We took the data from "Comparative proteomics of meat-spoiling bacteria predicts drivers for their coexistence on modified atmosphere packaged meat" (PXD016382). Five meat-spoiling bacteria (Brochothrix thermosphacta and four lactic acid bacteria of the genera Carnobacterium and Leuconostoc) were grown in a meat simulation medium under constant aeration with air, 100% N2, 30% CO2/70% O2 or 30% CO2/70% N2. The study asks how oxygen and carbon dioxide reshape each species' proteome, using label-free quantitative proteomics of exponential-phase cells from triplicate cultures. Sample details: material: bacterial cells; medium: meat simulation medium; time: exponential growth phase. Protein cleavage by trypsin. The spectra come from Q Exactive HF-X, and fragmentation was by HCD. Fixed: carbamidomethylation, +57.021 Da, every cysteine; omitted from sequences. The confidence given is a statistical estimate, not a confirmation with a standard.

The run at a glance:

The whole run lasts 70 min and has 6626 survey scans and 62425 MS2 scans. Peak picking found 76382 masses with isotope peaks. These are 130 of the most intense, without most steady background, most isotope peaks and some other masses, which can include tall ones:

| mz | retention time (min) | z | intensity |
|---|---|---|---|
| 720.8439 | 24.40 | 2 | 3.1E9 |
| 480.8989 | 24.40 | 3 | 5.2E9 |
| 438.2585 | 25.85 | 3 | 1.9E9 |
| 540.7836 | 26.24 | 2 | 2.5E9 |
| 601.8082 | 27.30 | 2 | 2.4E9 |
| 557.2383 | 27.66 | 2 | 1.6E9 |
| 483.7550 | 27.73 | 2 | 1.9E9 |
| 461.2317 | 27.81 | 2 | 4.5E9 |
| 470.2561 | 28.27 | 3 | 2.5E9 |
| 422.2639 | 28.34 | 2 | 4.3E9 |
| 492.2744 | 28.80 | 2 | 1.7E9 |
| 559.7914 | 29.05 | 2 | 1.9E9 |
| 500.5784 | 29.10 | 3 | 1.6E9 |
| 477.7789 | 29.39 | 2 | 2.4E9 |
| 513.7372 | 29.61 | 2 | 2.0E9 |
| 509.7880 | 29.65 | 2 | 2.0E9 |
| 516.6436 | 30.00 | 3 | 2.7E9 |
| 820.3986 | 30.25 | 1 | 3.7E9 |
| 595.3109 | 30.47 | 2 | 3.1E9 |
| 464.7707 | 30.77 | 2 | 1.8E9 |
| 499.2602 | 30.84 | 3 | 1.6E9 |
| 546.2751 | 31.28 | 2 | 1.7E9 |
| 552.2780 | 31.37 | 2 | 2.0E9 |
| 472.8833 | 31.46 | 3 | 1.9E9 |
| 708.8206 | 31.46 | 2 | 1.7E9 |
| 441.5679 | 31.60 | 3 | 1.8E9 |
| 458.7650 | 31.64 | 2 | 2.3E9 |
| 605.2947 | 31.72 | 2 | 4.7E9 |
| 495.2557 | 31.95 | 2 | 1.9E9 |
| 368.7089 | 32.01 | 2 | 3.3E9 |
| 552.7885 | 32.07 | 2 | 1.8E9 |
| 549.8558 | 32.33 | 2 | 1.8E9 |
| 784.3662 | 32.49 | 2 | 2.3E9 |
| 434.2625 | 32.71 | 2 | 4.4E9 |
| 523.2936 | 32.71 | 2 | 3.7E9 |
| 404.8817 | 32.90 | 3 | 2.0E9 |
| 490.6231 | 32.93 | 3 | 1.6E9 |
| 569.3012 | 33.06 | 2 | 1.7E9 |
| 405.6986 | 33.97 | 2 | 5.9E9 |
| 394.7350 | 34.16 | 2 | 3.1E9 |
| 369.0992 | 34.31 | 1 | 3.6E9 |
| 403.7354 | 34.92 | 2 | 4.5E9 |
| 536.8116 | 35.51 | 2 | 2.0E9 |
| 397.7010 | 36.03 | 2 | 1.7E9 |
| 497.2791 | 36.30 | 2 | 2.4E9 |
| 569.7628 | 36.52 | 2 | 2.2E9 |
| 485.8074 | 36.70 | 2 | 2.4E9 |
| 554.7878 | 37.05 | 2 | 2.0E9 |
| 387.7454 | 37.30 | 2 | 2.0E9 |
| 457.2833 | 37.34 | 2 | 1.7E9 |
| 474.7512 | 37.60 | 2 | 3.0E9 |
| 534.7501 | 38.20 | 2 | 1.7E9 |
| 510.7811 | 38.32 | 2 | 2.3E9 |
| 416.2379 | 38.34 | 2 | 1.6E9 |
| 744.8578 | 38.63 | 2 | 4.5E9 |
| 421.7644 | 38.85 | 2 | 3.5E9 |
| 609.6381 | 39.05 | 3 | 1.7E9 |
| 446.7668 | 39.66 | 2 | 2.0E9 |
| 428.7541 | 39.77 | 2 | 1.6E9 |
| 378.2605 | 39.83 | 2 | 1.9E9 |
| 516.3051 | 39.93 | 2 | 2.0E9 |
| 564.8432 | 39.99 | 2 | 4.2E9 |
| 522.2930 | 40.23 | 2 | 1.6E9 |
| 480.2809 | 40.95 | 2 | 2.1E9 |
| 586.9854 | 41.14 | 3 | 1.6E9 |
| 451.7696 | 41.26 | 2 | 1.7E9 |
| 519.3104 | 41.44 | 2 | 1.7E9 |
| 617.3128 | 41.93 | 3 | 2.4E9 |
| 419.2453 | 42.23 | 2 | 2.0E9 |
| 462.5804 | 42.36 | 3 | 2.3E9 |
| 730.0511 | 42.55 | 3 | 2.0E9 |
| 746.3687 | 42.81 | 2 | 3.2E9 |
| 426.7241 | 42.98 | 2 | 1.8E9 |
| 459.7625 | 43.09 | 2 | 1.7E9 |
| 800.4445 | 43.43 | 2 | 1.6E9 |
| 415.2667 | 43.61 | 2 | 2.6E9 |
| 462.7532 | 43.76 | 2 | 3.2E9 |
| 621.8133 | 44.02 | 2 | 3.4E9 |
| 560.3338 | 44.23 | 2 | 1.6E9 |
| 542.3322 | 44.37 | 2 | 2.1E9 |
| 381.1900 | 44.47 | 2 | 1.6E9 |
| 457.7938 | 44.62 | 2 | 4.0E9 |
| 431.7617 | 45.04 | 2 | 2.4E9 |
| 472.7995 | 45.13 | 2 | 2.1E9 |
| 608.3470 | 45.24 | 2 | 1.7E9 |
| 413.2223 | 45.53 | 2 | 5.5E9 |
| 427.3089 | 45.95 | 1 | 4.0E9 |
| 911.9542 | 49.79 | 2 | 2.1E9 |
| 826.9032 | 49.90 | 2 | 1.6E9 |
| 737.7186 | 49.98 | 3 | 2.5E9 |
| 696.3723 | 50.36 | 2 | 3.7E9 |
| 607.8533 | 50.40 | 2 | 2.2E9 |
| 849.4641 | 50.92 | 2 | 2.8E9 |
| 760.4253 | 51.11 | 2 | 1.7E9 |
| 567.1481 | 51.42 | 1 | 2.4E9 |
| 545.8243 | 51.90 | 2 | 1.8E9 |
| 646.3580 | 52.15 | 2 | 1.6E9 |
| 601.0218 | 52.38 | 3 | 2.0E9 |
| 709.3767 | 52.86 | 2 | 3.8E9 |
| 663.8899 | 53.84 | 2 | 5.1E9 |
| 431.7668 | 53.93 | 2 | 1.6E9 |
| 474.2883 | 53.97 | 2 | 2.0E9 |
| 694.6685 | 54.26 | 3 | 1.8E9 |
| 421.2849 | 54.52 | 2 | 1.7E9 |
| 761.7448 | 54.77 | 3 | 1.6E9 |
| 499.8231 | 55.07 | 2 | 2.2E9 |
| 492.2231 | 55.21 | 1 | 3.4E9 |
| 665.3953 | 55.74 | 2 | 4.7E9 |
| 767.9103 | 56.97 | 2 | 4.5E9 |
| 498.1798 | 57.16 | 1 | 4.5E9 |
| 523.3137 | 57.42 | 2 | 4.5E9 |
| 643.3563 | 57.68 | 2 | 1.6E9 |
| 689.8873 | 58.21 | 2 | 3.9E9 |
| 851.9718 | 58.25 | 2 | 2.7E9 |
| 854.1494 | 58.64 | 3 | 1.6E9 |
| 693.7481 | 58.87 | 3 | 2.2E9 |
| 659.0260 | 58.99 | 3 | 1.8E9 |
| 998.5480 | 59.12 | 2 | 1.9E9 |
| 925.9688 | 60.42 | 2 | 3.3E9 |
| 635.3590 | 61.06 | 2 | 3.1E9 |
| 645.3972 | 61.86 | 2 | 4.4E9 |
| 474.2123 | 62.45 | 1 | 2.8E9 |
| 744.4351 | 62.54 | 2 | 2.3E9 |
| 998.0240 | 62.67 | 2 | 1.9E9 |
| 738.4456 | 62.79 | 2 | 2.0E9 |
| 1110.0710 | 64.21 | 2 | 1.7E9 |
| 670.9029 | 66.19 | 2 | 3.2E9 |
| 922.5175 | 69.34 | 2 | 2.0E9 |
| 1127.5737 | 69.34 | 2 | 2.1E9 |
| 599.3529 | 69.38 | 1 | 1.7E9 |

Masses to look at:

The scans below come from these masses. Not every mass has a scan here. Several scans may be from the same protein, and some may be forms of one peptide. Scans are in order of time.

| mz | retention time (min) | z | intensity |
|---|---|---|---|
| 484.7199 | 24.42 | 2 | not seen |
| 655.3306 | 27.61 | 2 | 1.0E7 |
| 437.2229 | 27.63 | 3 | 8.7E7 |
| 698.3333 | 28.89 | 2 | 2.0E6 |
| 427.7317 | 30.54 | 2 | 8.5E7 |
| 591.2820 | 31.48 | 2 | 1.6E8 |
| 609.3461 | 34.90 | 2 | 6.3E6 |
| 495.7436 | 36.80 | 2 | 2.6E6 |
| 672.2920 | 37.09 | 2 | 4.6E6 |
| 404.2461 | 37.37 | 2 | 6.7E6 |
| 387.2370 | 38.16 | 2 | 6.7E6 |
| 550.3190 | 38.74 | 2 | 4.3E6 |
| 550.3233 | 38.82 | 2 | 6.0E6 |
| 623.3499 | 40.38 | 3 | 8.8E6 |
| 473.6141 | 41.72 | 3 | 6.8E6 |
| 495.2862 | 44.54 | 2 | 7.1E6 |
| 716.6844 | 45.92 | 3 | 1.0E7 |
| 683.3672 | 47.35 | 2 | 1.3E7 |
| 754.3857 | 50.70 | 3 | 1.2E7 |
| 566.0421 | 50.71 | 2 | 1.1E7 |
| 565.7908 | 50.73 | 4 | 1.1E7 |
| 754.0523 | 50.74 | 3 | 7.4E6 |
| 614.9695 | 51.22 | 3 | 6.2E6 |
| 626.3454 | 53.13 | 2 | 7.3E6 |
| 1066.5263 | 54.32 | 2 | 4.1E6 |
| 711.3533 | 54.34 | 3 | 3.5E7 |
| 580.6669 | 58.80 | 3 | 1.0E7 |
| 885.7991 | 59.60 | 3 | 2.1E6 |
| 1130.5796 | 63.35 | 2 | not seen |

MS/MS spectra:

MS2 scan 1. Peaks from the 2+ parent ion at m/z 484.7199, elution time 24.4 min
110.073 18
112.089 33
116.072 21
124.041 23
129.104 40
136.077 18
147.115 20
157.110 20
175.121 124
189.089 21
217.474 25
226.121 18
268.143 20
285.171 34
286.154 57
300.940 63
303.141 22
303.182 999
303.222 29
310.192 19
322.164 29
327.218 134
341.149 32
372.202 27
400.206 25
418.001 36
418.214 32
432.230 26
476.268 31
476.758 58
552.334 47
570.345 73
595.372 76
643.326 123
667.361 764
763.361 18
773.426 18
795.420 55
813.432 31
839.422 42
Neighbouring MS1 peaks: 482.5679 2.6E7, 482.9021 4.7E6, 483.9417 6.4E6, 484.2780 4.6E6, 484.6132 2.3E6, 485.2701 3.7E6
Peptide: unassigned

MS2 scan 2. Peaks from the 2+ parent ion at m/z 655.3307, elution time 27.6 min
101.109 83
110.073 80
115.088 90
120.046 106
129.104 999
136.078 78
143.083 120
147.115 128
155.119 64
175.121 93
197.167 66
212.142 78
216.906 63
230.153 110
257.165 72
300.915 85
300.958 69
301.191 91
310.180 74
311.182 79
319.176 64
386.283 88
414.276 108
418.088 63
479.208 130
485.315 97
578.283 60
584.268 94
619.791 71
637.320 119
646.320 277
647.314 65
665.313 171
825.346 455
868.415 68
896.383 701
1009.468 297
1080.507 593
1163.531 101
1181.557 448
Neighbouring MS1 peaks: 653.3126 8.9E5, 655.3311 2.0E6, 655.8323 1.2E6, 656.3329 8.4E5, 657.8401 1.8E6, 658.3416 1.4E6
Peptide: KTALACSVCGSR
Assignment confidence: 0.99
From: Large ribosomal subunit protein bL33 (rpmG, A0AAW9JW36)
Fragment matches:
101.109,a1
175.121,y1
212.142,b2-H2O
230.153,b2
301.191,b3
319.176,y3
386.283,a4
414.276,b4
479.208,y4
485.315,b5
578.283,y5
646.320,precursor-H2O++
665.313,y6
825.346,y7
896.383,y8
1009.468,y9
1080.507,y10
1181.557,y11

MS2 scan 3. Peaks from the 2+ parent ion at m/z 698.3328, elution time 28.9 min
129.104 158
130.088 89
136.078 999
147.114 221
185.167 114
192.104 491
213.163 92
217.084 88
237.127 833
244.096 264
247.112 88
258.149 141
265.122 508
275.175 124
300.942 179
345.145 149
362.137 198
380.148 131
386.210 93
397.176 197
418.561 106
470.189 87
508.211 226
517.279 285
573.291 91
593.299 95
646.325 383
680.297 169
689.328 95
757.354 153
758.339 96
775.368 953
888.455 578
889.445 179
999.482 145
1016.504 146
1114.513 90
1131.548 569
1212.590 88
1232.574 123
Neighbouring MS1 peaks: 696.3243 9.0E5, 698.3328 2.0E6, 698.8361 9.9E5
Peptide: YTDQLEENQQK
Assignment confidence: 0.99
From: Histidine protein kinase (cbnK, Q46315)
Fragment matches:
129.104,y1-H2O
130.088,y1-NH3
136.078,immonium Y
147.114,y1
217.084,internal-TD
237.127,a2
244.096,internal-DQ
247.112,b2-H2O
258.149,y2-NH3
265.122,b2
275.175,y2
345.145,internal-TDQ
362.137,b3-H2O
380.148,b3
386.210,y3-NH3
508.211,b4
517.279,y4
646.325,y5
689.328,precursor-H2O++
757.354,y6-H2O
758.339,y6-NH3
775.368,y6
888.455,y7
999.482,y8-NH3
1016.504,y8
1114.513,y9-NH3
1131.548,y9
1232.574,y10

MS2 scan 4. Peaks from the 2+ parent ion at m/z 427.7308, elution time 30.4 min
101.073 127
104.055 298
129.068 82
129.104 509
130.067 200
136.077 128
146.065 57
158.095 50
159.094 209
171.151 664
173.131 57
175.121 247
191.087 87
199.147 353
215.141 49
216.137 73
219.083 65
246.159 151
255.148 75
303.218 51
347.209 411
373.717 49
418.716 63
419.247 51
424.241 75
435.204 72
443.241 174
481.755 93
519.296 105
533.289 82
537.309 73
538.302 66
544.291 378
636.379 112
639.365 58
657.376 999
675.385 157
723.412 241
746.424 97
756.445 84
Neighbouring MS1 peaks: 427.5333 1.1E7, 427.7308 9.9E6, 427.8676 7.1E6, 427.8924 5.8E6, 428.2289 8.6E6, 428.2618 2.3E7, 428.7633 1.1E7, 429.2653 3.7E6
Peptide: MSVDKFK
Assignment confidence: 0.90
From: DUF1831 domain-containing protein (RAK27_16450, A0AAW9K347)
Fragment matches:
104.055,immonium M
191.087,a2
219.083,b2
418.716,precursor-H2O++
519.296,y4-H2O
537.309,y4
636.379,y5
723.412,y6

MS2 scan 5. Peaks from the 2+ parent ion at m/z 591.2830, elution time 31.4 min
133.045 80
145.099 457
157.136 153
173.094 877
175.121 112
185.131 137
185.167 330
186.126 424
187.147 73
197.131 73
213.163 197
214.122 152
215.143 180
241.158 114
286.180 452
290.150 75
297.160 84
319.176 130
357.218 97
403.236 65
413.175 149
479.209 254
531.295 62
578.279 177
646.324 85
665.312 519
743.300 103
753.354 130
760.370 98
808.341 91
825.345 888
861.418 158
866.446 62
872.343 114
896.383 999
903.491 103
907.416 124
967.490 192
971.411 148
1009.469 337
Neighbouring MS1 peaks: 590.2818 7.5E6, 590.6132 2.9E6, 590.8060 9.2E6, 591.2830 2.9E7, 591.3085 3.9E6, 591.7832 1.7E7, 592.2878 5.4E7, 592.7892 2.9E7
Against scan 2, the neutral mass is about 128.10 Da lighter. Shared peaks include scan 2's y1, y3, y4, y5, y6, y7, y8 and y9. Shifted by that mass: scan 2's b3 to 173.094 (b2 here), b4 to 286.180 (b3 here), b5 to 357.218 (b4 here).
Peptide: TALACSVCGSR
Assignment confidence: 0.99
From: Large ribosomal subunit protein bL33 (rpmG, A0AAW9JW36)
Fragment matches:
133.045,immonium C(cam)
145.099,a2
157.136,internal-AL-CO
173.094,b2
175.121,y1
185.131,internal-AL
286.180,b3
319.176,y3
357.218,b4
413.175,y7++
479.209,y4
578.279,y5
665.312,y6
825.345,y7
896.383,y8
1009.469,y9

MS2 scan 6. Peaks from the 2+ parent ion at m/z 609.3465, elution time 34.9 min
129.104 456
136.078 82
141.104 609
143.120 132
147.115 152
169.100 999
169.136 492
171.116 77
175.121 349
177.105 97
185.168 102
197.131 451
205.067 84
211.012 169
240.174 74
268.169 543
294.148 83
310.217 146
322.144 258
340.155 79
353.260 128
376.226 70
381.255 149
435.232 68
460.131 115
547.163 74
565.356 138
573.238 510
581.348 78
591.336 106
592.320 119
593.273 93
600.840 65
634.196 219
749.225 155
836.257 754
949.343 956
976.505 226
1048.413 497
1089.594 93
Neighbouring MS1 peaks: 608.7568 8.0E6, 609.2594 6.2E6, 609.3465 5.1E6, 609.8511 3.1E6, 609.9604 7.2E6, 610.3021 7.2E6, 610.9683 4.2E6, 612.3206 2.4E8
Peptide: KIDSDALVASAK
Assignment confidence: 0.90
From: Cation diffusion facilitator family transporter (RAK27_07845, A0AAW9K4F6)
Fragment matches:
147.115,y1
376.226,y4
976.505,y10
1089.594,y11

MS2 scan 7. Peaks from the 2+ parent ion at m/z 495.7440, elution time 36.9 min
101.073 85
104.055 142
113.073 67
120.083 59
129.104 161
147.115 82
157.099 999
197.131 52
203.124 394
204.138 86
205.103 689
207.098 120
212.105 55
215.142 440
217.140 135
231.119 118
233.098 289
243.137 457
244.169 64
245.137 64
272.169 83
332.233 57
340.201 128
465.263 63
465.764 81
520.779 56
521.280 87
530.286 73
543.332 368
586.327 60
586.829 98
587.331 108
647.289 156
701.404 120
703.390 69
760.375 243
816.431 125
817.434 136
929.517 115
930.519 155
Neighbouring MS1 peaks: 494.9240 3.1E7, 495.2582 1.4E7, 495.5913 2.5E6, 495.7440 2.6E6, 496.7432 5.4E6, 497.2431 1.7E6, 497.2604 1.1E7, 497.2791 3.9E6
Peptide: MVICENPK
Assignment confidence: 0.70
From: Large ribosomal subunit protein bL36 (rpmJ, A0AAW9K7P8), if the peptide is right
Fragment matches:
104.055,immonium M
129.104,y1-H2O
147.115,y1
203.124,a2
231.119,b2
244.169,y2
340.201,y3-H2O
647.289,y5
760.375,y6

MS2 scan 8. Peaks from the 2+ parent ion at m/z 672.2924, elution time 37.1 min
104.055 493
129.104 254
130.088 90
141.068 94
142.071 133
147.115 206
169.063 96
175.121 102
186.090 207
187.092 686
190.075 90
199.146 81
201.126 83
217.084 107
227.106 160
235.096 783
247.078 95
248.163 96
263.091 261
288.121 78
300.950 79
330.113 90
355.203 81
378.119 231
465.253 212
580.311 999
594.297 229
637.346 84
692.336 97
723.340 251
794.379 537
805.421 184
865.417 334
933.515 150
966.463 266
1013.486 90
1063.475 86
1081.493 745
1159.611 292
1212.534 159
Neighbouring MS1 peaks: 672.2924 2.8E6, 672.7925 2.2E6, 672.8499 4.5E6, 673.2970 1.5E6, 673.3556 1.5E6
Peptide: MMDTAAEEGNFK
Assignment confidence: 0.99
From: PTS mannose/fructose/sorbose transporter subunit IIC (RAK27_14620, A0AAW9JW93)
Fragment matches:
104.055,immonium M
129.104,y1-H2O
130.088,y1-NH3
147.115,y1
217.084,internal-DT
235.096,a2
247.078,internal-MD
263.091,b2
288.121,internal-DTA
378.119,b3
465.253,y4
594.297,y5
723.340,y6
794.379,y7
865.417,y8
966.463,y9
1063.475,y10-H2O
1081.493,y10
1212.534,y11

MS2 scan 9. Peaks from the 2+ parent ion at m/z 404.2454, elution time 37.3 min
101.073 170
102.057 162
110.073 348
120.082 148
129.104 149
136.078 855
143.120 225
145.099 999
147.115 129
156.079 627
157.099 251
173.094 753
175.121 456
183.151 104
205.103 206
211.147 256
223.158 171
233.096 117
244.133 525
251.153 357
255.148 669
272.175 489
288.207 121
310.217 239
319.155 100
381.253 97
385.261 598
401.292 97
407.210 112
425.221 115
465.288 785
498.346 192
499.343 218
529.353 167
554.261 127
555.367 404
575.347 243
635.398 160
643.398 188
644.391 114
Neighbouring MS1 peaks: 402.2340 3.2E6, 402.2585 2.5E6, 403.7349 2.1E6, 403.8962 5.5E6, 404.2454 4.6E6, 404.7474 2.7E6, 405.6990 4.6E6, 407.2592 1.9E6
Peptide: TAAVPIVH
Assignment confidence: 0.98
From: PTS mannose/fructose/sorbose transporter subunit IIC (RAK27_14620, A0AAW9JW93)
Fragment matches:
110.073,immonium H
145.099,a2
156.079,y1
173.094,b2
244.133,b3
255.148,y2
310.217,internal-VPI
381.253,internal-AVPI
465.288,y4
635.398,y6

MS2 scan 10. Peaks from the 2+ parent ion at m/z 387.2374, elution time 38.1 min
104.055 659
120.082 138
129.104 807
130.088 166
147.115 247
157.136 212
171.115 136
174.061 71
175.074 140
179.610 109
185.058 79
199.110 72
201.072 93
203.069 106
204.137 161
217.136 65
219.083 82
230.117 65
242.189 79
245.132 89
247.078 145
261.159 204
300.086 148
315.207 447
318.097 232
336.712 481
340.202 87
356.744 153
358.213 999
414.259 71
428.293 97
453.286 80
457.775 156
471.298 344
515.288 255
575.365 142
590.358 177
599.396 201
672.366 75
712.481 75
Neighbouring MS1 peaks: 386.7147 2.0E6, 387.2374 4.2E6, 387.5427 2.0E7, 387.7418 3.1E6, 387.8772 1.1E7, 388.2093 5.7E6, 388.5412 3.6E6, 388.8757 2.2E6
Peptide: TPFIPAK
Assignment confidence: 0.99
From: Ferredoxin--NADP reductase (RAK27_00045, A0AAW9JNY8)
Fragment matches:
120.082,immonium F
129.104,y1-H2O
130.088,y1-NH3
147.115,y1
171.115,a2
199.110,b2
315.207,y3
336.712,y6++
428.293,y4
575.365,y5
Further peaks fit a co-eluting peptide: MDSDLKLPGGK (3+, m/z 387.54): y2 204.137, b2 247.078, y3 261.159, y4 358.213, y5 471.298, y6 599.396, y7 712.481

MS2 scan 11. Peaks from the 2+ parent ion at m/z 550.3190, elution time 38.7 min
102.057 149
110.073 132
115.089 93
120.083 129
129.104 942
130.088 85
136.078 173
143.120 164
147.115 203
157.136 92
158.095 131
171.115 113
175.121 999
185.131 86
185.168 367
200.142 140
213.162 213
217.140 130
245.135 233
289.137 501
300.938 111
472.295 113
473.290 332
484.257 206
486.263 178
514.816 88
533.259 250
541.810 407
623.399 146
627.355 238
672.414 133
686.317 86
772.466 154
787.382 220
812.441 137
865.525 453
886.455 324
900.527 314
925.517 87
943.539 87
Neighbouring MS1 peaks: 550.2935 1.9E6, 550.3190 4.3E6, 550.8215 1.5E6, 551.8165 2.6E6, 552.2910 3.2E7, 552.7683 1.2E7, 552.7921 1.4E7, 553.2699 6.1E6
Peptide: RLELDNAIR
Assignment confidence: 0.90
From: Ferredoxin--NADP reductase (RAK27_00045, A0AAW9JNY8)
Fragment matches:
102.057,immonium E
158.095,y1-NH3
175.121,y1
473.290,y4
541.810,precursor-NH3++
627.355,b5
812.441,b7
925.517,b8
943.539,y8

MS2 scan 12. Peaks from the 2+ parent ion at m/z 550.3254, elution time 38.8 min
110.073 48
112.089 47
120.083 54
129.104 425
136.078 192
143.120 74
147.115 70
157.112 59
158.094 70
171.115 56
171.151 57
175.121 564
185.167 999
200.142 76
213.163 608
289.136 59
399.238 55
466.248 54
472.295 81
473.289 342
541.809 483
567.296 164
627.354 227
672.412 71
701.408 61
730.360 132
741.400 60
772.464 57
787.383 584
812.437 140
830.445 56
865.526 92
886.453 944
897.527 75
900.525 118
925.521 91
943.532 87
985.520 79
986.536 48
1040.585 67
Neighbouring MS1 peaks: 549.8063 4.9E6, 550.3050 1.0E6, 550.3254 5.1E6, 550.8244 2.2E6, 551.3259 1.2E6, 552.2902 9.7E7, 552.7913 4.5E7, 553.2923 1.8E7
Same precursor as scan 11 and at about the same time. Shared peaks include that scan's b5, b7, b8, y1, y4 and y8.
Peptide: RLELDNAIR
Assignment confidence: 0.90
From: Ferredoxin--NADP reductase (RAK27_00045, A0AAW9JNY8)
Fragment matches:
112.089,immonium R-NH3
157.112,y1-H2O
158.094,y1-NH3
175.121,y1
399.238,b3
473.289,y4
541.809,precursor-NH3++
627.354,b5
701.408,y6
741.400,b6
812.437,b7
830.445,y7
897.527,a8
925.521,b8
943.532,y8
Further peaks fit a co-eluting peptide: IVVGYTYQR (2+, m/z 549.81): b2 213.163, y3 466.248, y4 567.296, y5 730.360, y6 787.383, y7 886.453, y8 985.520

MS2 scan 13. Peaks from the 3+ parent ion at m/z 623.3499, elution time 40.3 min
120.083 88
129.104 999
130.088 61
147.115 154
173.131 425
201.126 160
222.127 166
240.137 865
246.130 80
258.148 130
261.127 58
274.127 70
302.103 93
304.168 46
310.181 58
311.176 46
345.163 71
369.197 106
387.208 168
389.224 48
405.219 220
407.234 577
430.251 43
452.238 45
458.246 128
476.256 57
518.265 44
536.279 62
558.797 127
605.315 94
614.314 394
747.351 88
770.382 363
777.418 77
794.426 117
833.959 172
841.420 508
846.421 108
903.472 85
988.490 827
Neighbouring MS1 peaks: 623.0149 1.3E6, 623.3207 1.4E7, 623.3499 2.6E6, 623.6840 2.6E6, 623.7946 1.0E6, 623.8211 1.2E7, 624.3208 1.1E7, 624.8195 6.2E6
Peptide: no confident match

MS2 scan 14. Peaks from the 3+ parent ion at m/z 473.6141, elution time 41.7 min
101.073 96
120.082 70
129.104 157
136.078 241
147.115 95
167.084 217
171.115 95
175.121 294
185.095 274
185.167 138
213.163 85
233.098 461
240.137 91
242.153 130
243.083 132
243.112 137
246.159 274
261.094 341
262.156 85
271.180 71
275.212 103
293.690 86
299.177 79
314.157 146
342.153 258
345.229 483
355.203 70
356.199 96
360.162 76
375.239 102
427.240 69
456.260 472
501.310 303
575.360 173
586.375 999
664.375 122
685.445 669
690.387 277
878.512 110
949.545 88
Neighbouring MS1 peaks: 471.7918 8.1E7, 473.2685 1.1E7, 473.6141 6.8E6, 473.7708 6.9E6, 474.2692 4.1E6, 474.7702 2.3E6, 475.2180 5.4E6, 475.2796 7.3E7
Peptide: LGGQLATLYPEKK as its M+1 isotope
Assignment confidence: 0.99
From: Ferredoxin--NADP reductase (RAK27_00045, A0AAW9JNY8)
Fragment matches:
101.073,immonium Q
129.104,y1-H2O
136.078,immonium Y
147.115,y1
171.115,b2
242.153,y4-H2O++
275.212,y2
356.199,b4
501.310,y4
664.375,y5
878.512,y7
949.545,y8

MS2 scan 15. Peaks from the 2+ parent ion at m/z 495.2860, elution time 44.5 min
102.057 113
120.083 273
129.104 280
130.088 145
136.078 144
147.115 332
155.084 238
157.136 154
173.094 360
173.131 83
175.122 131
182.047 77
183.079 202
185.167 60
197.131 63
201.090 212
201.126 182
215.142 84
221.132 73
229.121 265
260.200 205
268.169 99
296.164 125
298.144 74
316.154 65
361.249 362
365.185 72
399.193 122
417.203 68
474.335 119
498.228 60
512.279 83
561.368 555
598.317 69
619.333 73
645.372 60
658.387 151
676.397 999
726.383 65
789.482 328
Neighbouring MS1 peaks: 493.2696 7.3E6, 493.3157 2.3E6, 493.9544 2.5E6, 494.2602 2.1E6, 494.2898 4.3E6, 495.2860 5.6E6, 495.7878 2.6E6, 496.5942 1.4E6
Peptide: EALDSITLK
Assignment confidence: 0.99
From: Ferredoxin--NADP reductase (RAK27_00045, A0AAW9JNY8)
Fragment matches:
102.057,a1
129.104,y1-H2O
130.088,y1-NH3
147.115,y1
173.094,a2
173.131,internal-SI-CO
183.079,b2-H2O
197.131,internal-IT-H2O
201.090,b2
201.126,internal-SI
215.142,internal-IT
229.121,internal-LD
260.200,y2
296.164,b3-H2O
298.144,internal-LDS-H2O
316.154,internal-LDS
361.249,y3
417.203,internal-DSIT
474.335,y4
498.228,b5-H2O
561.368,y5
658.387,y6-H2O
676.397,y6
789.482,y7

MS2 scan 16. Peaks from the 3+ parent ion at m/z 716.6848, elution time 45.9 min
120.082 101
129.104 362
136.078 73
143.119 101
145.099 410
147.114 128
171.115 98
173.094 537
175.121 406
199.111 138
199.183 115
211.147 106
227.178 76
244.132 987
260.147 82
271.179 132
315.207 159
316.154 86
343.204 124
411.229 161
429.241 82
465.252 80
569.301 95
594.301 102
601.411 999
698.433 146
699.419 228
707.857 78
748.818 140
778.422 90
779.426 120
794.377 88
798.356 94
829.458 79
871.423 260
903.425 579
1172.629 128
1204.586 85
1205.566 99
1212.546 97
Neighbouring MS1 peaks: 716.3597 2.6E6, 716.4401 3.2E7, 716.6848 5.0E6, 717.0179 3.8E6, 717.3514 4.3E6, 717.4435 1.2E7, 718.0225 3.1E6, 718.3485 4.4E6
Against scan 8, this peptide measures about 804.46 Da heavier. Recurring here: that scan's y1, y4, y5, y7 and y11.
Peptide: TAAVPIVHM[+15.9949]MDTAAEEGNFK
Assignment confidence: 0.70
Alternatives: TAAVPIVHMM[+15.9949]DTAAEEGNFK, 0.20
Too few site-determining ions to place the modification firmly.
From: PTS mannose/fructose/sorbose transporter subunit IIC (RAK27_14620, A0AAW9JW93)
Fragment matches (best match):
120.082,immonium F
129.104,y1-H2O
143.119,internal-AV-CO
145.099,a2
147.114,y1
171.115,internal-AV
173.094,b2
211.147,internal-PI
244.132,b3
315.207,a4
343.204,b4
465.252,y4
594.301,y5
748.818,y13++
794.377,y7
798.356,y14++
871.423,y16-CH4SO++
903.425,y16++
1212.546,y11
Further peaks fit a co-eluting peptide: MKETLFLGTYTK (2+, m/z 716.39): b2 260.147, y3 411.229, y5 569.301, y7 829.458, y10 1172.629

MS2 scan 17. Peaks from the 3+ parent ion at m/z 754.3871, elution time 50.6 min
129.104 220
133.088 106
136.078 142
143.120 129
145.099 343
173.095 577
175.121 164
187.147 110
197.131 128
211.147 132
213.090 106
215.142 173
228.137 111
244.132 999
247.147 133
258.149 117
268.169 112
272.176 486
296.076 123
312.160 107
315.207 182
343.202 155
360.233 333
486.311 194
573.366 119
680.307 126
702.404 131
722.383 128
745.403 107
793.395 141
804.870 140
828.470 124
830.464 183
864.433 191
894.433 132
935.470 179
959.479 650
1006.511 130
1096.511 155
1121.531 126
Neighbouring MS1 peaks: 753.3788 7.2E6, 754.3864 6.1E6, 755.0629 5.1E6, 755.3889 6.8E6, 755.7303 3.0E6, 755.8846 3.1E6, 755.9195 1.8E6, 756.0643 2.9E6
Peptide: TAAVPIVHMMDTAAEEGNFKK as its M+1 isotope
Assignment confidence: 0.90
From: PTS mannose/fructose/sorbose transporter subunit IIC (RAK27_14620, A0AAW9JW93)
Fragment matches:
129.104,y1-H2O
145.099,a2
173.095,b2
244.132,b3
268.169,internal-AVP
315.207,a4
343.202,b4
804.870,y14++
959.479,y17++

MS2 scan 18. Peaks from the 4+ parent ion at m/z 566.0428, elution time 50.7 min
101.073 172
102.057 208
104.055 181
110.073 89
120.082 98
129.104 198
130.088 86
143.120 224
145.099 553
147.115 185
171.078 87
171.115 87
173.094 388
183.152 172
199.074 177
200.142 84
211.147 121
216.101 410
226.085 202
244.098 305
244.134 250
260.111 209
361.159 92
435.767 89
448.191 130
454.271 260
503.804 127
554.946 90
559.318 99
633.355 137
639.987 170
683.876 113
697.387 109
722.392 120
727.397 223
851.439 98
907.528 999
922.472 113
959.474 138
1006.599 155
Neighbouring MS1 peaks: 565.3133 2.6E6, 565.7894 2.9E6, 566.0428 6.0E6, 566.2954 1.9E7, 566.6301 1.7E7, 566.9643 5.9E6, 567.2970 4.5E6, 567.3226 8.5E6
Peptide: TAAVPIVHMMDTAAEEGNFKK as its M+1 isotope
Assignment confidence: 0.90
From: PTS mannose/fructose/sorbose transporter subunit IIC (RAK27_14620, A0AAW9JW93)
Fragment matches:
102.057,immonium E
104.055,immonium M
110.073,immonium H
120.082,immonium F
129.104,y1-H2O
130.088,y1-NH3
145.099,a2
147.115,y1
173.094,b2
244.134,b3
448.191,internal-EGNF
639.987,y17+++
722.392,y6
851.439,y7
922.472,y8
959.474,y17++

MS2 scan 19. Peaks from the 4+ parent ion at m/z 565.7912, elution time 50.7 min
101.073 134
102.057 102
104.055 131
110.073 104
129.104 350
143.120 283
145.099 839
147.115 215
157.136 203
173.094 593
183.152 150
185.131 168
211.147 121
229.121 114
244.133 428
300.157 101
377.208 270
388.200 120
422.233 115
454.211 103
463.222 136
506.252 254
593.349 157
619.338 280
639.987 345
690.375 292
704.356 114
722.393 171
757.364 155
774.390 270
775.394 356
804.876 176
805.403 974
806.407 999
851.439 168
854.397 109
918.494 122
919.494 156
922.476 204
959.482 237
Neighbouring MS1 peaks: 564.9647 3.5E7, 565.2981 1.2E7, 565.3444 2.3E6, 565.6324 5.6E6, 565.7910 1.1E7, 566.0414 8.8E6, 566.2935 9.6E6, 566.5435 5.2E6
Peptide: TAAVPIVHMMDTAAEEGNFKK
Assignment confidence: 0.99
From: PTS mannose/fructose/sorbose transporter subunit IIC (RAK27_14620, A0AAW9JW93)
Fragment matches:
102.057,immonium E
104.055,immonium M
110.073,immonium H
129.104,y1-H2O
145.099,a2
147.115,y1
173.094,b2
244.133,b3
593.349,y5
639.987,y17+++
722.393,y6
804.876,y14++
851.439,y7
922.476,y8
959.482,y17++
Further peaks fit a co-eluting peptide: SKEMLNALDALETEK (3+, m/z 564.63): y3 377.208, y4 506.252, y5 619.338, y6 690.375, b7 774.390, y7 805.403, y8 918.494

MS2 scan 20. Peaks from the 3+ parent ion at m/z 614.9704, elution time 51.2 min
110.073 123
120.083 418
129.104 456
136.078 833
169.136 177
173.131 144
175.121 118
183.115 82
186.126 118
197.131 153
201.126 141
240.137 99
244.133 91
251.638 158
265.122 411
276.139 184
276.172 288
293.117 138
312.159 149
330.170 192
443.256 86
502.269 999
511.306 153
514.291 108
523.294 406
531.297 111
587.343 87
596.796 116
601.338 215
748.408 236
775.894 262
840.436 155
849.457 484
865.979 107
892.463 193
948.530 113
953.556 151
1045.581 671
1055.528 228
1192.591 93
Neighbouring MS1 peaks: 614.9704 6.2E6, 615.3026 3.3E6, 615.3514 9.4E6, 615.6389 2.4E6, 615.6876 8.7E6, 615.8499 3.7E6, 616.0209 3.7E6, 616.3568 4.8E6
Peptide: YEGTSLHYFVDNLER
Assignment confidence: 0.90
From: Ferredoxin--NADP reductase (RAK27_00045, A0AAW9JNY8)
Fragment matches:
110.073,immonium H
120.083,immonium F
136.078,immonium Y
175.121,y1
265.122,a2
293.117,b2
531.297,y4
596.796,y9++
775.894,y13++
892.463,y7
1055.528,y8
1192.591,y9

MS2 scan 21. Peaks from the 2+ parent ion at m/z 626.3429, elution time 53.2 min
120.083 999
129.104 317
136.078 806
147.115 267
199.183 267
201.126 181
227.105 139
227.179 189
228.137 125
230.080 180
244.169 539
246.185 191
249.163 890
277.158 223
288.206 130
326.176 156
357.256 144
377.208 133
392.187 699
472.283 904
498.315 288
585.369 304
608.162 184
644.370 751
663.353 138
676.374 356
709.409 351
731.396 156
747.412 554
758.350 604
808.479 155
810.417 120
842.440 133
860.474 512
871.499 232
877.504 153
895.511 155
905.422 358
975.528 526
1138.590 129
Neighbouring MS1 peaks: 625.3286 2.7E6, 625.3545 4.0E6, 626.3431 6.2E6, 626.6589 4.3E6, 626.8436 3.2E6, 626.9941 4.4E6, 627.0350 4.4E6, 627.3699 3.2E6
Peptide: IYDIAGFPEVK
Assignment confidence: 0.99
From: Ferredoxin--NADP reductase (RAK27_00045, A0AAW9JNY8)
Fragment matches:
120.083,immonium F
129.104,y1-H2O
136.078,immonium Y
147.115,y1
227.105,internal-PE
246.185,y2
249.163,a2
277.158,b2
326.176,internal-PEV
392.187,b3
472.283,y4
676.374,y6
747.412,y7
975.528,y9
1138.590,y10
Further peaks fit a co-eluting peptide: KGVNVPNVSINLPGITEK (3+, m/z 627.04): y3 377.208, y6 644.370, b7 709.409, b8 808.479, y8 871.499, b9 895.511

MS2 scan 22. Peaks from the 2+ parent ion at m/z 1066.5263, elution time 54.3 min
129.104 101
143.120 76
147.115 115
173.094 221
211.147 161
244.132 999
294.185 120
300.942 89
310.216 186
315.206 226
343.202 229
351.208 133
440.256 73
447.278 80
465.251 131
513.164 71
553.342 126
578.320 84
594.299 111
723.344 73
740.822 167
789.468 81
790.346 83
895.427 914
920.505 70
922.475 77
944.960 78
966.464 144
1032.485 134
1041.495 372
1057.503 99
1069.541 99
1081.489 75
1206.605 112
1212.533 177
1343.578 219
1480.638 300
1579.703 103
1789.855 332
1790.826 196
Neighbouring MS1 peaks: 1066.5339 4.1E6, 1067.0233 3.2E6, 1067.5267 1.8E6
Against scan 19, the neutral mass is about 128.10 Da lighter. Shared peaks include scan 19's b2, b3 and y1. Shifted by that mass, divided by the ion's charge: scan 19's y5 to 465.251 (y4 here), y6 to 594.299 (y5 here), y7 to 723.344 (y6 here), y14++ to 740.822 (y13++ here), y17++ to 895.427 (y16++ here).
Peptide: TAAVPIVHMMDTAAEEGNFK
Assignment confidence: 0.99
From: PTS mannose/fructose/sorbose transporter subunit IIC (RAK27_14620, A0AAW9JW93)
Fragment matches:
129.104,y1-H2O
147.115,y1
173.094,b2
211.147,internal-PI
244.132,b3
294.185,y2
310.216,internal-VPI
315.206,a4
343.202,b4
440.256,b5
447.278,internal-PIVH
465.251,y4
553.342,b6
578.320,internal-PIVHM
594.299,y5
723.344,y6
740.822,y13++
789.468,b8
895.427,y16++
920.505,b9
944.960,y17++
966.464,y9
1081.489,y10
1212.533,y11
1343.578,y12
1480.638,y13
1579.703,y14
1789.855,y16

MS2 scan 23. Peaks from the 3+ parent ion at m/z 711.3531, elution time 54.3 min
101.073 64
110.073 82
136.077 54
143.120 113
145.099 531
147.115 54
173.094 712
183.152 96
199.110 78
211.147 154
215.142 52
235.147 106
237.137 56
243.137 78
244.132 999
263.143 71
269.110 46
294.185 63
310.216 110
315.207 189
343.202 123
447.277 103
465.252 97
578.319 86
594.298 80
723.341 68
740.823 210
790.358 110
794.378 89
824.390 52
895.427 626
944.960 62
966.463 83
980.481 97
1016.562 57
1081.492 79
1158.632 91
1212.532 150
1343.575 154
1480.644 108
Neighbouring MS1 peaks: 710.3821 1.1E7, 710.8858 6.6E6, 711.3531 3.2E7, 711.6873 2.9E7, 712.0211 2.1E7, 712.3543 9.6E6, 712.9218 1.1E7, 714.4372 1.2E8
Same neutral mass as scan 22, at another charge and at about the same time. Recurring here: scan 22's y9, y10, y11, y12, y13, y13++, y16++ and y17++.
Peptide: TAAVPIVHMMDTAAEEGNFK
Assignment confidence: 0.99
From: PTS mannose/fructose/sorbose transporter subunit IIC (RAK27_14620, A0AAW9JW93)
Fragment matches:
110.073,immonium H
145.099,a2
147.115,y1
173.094,b2
183.152,internal-PI-CO
211.147,internal-PI
237.137,internal-VH
244.132,b3
269.110,internal-HM
294.185,y2
310.216,internal-VPI
315.207,a4
343.202,b4
447.277,internal-PIVH
465.252,y4
578.319,internal-PIVHM
594.298,y5
723.341,y6
740.823,y13++
790.358,y14++
794.378,y7
895.427,y16++
944.960,y17++
966.463,y9
980.481,y18++
1081.492,y10
1212.532,y11
1343.575,y12
1480.644,y13

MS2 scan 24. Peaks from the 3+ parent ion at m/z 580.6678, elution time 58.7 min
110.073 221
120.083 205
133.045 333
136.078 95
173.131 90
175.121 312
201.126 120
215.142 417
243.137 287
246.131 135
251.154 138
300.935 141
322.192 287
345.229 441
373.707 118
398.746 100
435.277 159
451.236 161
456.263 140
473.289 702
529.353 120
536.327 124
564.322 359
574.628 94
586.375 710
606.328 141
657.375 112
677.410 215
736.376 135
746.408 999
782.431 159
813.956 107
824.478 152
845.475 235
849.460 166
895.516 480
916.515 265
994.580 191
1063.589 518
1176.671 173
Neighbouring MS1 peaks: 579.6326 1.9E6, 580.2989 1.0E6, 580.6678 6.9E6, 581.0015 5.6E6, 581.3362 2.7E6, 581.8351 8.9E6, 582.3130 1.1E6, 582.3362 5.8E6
Peptide: IEALHIFAVCLQGIR
Assignment confidence: 0.99
From: PTS mannose/fructose/sorbose transporter subunit IIC (RAK27_14620, A0AAW9JW93)
Fragment matches:
110.073,immonium H
120.083,immonium F
133.045,immonium C(cam)
175.121,y1
215.142,a2
243.137,b2
251.154,internal-LH
322.192,internal-ALH
345.229,y3
373.707,y6++
435.277,internal-ALHI
451.236,internal-EALH
456.263,y4-NH3
473.289,y4
536.327,a5
564.322,b5
586.375,y5
657.375,y11++
677.410,b6
746.408,y6
813.956,y14++
824.478,b7
845.475,y7
895.516,b8
916.515,y8
994.580,b9
1063.589,y9
1176.671,y10

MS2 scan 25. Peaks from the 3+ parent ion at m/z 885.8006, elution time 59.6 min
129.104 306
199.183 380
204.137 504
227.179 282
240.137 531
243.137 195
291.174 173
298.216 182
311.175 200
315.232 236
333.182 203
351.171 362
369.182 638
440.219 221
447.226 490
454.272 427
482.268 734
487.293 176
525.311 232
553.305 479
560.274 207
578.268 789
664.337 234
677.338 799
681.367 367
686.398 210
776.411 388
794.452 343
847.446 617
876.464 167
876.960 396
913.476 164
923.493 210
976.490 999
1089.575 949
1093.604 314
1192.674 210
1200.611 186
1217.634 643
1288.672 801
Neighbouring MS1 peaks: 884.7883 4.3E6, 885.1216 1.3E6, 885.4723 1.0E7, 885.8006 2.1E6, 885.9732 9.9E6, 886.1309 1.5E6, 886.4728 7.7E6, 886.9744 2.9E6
Peptide: LIAAGFGEAPTAINNAMSYIYPDKK
Assignment confidence: 0.60
From: Ferredoxin--NADP reductase (RAK27_00045, A0AAW9JNY8), if the peptide is right
Fragment matches:
199.183,a2
227.179,b2
298.216,b3
487.293,y4
913.476,y16++

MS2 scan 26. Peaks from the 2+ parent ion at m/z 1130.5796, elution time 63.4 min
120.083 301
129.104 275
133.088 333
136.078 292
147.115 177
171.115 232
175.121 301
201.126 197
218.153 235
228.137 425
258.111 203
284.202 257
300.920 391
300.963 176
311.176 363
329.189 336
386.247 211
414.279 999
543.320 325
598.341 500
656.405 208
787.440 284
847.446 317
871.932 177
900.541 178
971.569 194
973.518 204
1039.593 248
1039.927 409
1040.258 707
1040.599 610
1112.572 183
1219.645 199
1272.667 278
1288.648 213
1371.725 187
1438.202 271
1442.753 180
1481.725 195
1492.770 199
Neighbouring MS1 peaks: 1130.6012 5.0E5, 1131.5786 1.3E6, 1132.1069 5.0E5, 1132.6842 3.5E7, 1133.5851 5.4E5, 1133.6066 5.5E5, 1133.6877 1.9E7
Peptide: VAICGGGDSAVDWALMLEPVAK as its M+1 isotope
Assignment confidence: 0.99
From: Ferredoxin--NADP reductase (RAK27_00045, A0AAW9JNY8)
Fragment matches:
129.104,y1-H2O
147.115,y1
171.115,b2
201.126,y2-NH3
218.153,y2
284.202,b3
414.279,y4
543.320,y5
656.405,y6
787.440,y7
900.541,y8
971.569,y9
1272.667,y11
1371.725,y12

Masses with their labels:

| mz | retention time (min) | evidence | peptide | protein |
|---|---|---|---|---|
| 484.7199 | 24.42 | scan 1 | unlabelled | - |
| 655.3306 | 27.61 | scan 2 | KTALACSVCGSR | rpmG |
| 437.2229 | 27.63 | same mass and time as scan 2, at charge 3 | KTALACSVCGSR | rpmG |
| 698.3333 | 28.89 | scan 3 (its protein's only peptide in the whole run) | YTDQLEENQQK | cbnK (rests on one peptide) |
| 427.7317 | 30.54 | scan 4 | MSVDKFK | DUF1831 domain-containing protein (A0AAW9K347) |
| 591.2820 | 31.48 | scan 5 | TALACSVCGSR | rpmG |
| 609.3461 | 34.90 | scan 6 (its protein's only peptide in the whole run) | KIDSDALVASAK | Cation diffusion facilitator family transporter (A0AAW9K4F6) (rests on one peptide) |
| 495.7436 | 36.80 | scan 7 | MVICENPK (uncertain) | rpmJ, if the peptide is right |
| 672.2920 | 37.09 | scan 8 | MMDTAAEEGNFK | PTS mannose/fructose/sorbose transporter subunit IIC (A0AAW9JW93) |
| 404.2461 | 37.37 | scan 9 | TAAVPIVH | PTS mannose/fructose/sorbose transporter subunit IIC (A0AAW9JW93) |
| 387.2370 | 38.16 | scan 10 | TPFIPAK | Ferredoxin--NADP reductase (A0AAW9JNY8) |
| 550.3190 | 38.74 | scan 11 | RLELDNAIR | Ferredoxin--NADP reductase (A0AAW9JNY8) |
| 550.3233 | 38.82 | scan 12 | RLELDNAIR | Ferredoxin--NADP reductase (A0AAW9JNY8) |
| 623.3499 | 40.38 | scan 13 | unlabelled | - |
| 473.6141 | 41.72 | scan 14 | LGGQLATLYPEKK as its M+1 isotope | Ferredoxin--NADP reductase (A0AAW9JNY8) |
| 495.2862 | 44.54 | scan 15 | EALDSITLK | Ferredoxin--NADP reductase (A0AAW9JNY8) |
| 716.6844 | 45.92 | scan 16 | TAAVPIVHM[+15.9949]MDTAAEEGNFK (site uncertain) | PTS mannose/fructose/sorbose transporter subunit IIC (A0AAW9JW93) |
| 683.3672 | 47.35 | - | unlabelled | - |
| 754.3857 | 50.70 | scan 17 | TAAVPIVHMMDTAAEEGNFKK as its M+1 isotope | PTS mannose/fructose/sorbose transporter subunit IIC (A0AAW9JW93) |
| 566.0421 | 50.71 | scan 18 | TAAVPIVHMMDTAAEEGNFKK as its M+1 isotope | PTS mannose/fructose/sorbose transporter subunit IIC (A0AAW9JW93) |
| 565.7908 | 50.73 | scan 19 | TAAVPIVHMMDTAAEEGNFKK | PTS mannose/fructose/sorbose transporter subunit IIC (A0AAW9JW93) |
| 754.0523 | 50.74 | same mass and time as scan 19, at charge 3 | TAAVPIVHMMDTAAEEGNFKK | PTS mannose/fructose/sorbose transporter subunit IIC (A0AAW9JW93) |
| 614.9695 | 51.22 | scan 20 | YEGTSLHYFVDNLER | Ferredoxin--NADP reductase (A0AAW9JNY8) |
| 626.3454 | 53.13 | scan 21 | IYDIAGFPEVK | Ferredoxin--NADP reductase (A0AAW9JNY8) |
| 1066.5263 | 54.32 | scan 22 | TAAVPIVHMMDTAAEEGNFK | PTS mannose/fructose/sorbose transporter subunit IIC (A0AAW9JW93) |
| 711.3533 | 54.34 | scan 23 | TAAVPIVHMMDTAAEEGNFK | PTS mannose/fructose/sorbose transporter subunit IIC (A0AAW9JW93) |
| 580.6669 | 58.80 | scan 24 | IEALHIFAVCLQGIR | PTS mannose/fructose/sorbose transporter subunit IIC (A0AAW9JW93) |
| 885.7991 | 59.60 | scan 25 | LIAAGFGEAPTAINNAMSYIYPDKK (uncertain) | Ferredoxin--NADP reductase (A0AAW9JNY8), if the peptide is right |
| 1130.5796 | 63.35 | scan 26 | VAICGGGDSAVDWALMLEPVAK as its M+1 isotope | Ferredoxin--NADP reductase (A0AAW9JNY8) |

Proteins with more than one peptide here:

- Scans 2 and 5: 2 peptides of Large ribosomal subunit protein bL33 (rpmG, A0AAW9JW36). These scans cover residues 5-16 of its 50 residues.
- Scans 8, 9, 16, 17, 18, 19, 22, 23 and 24: 5 peptides of PTS mannose/fructose/sorbose transporter subunit IIC (RAK27_14620, A0AAW9JW93). These scans cover residues 116-151 of its 268 residues.
- Scans 10, 11, 12, 14, 15, 20, 21 and 26: 7 peptides of Ferredoxin--NADP reductase (RAK27_00045, A0AAW9JNY8). These scans cover residues 42-65, 128-151, 157-178, 208-214 and 220-228 of its 330 residues. Scan 25 may belong here too.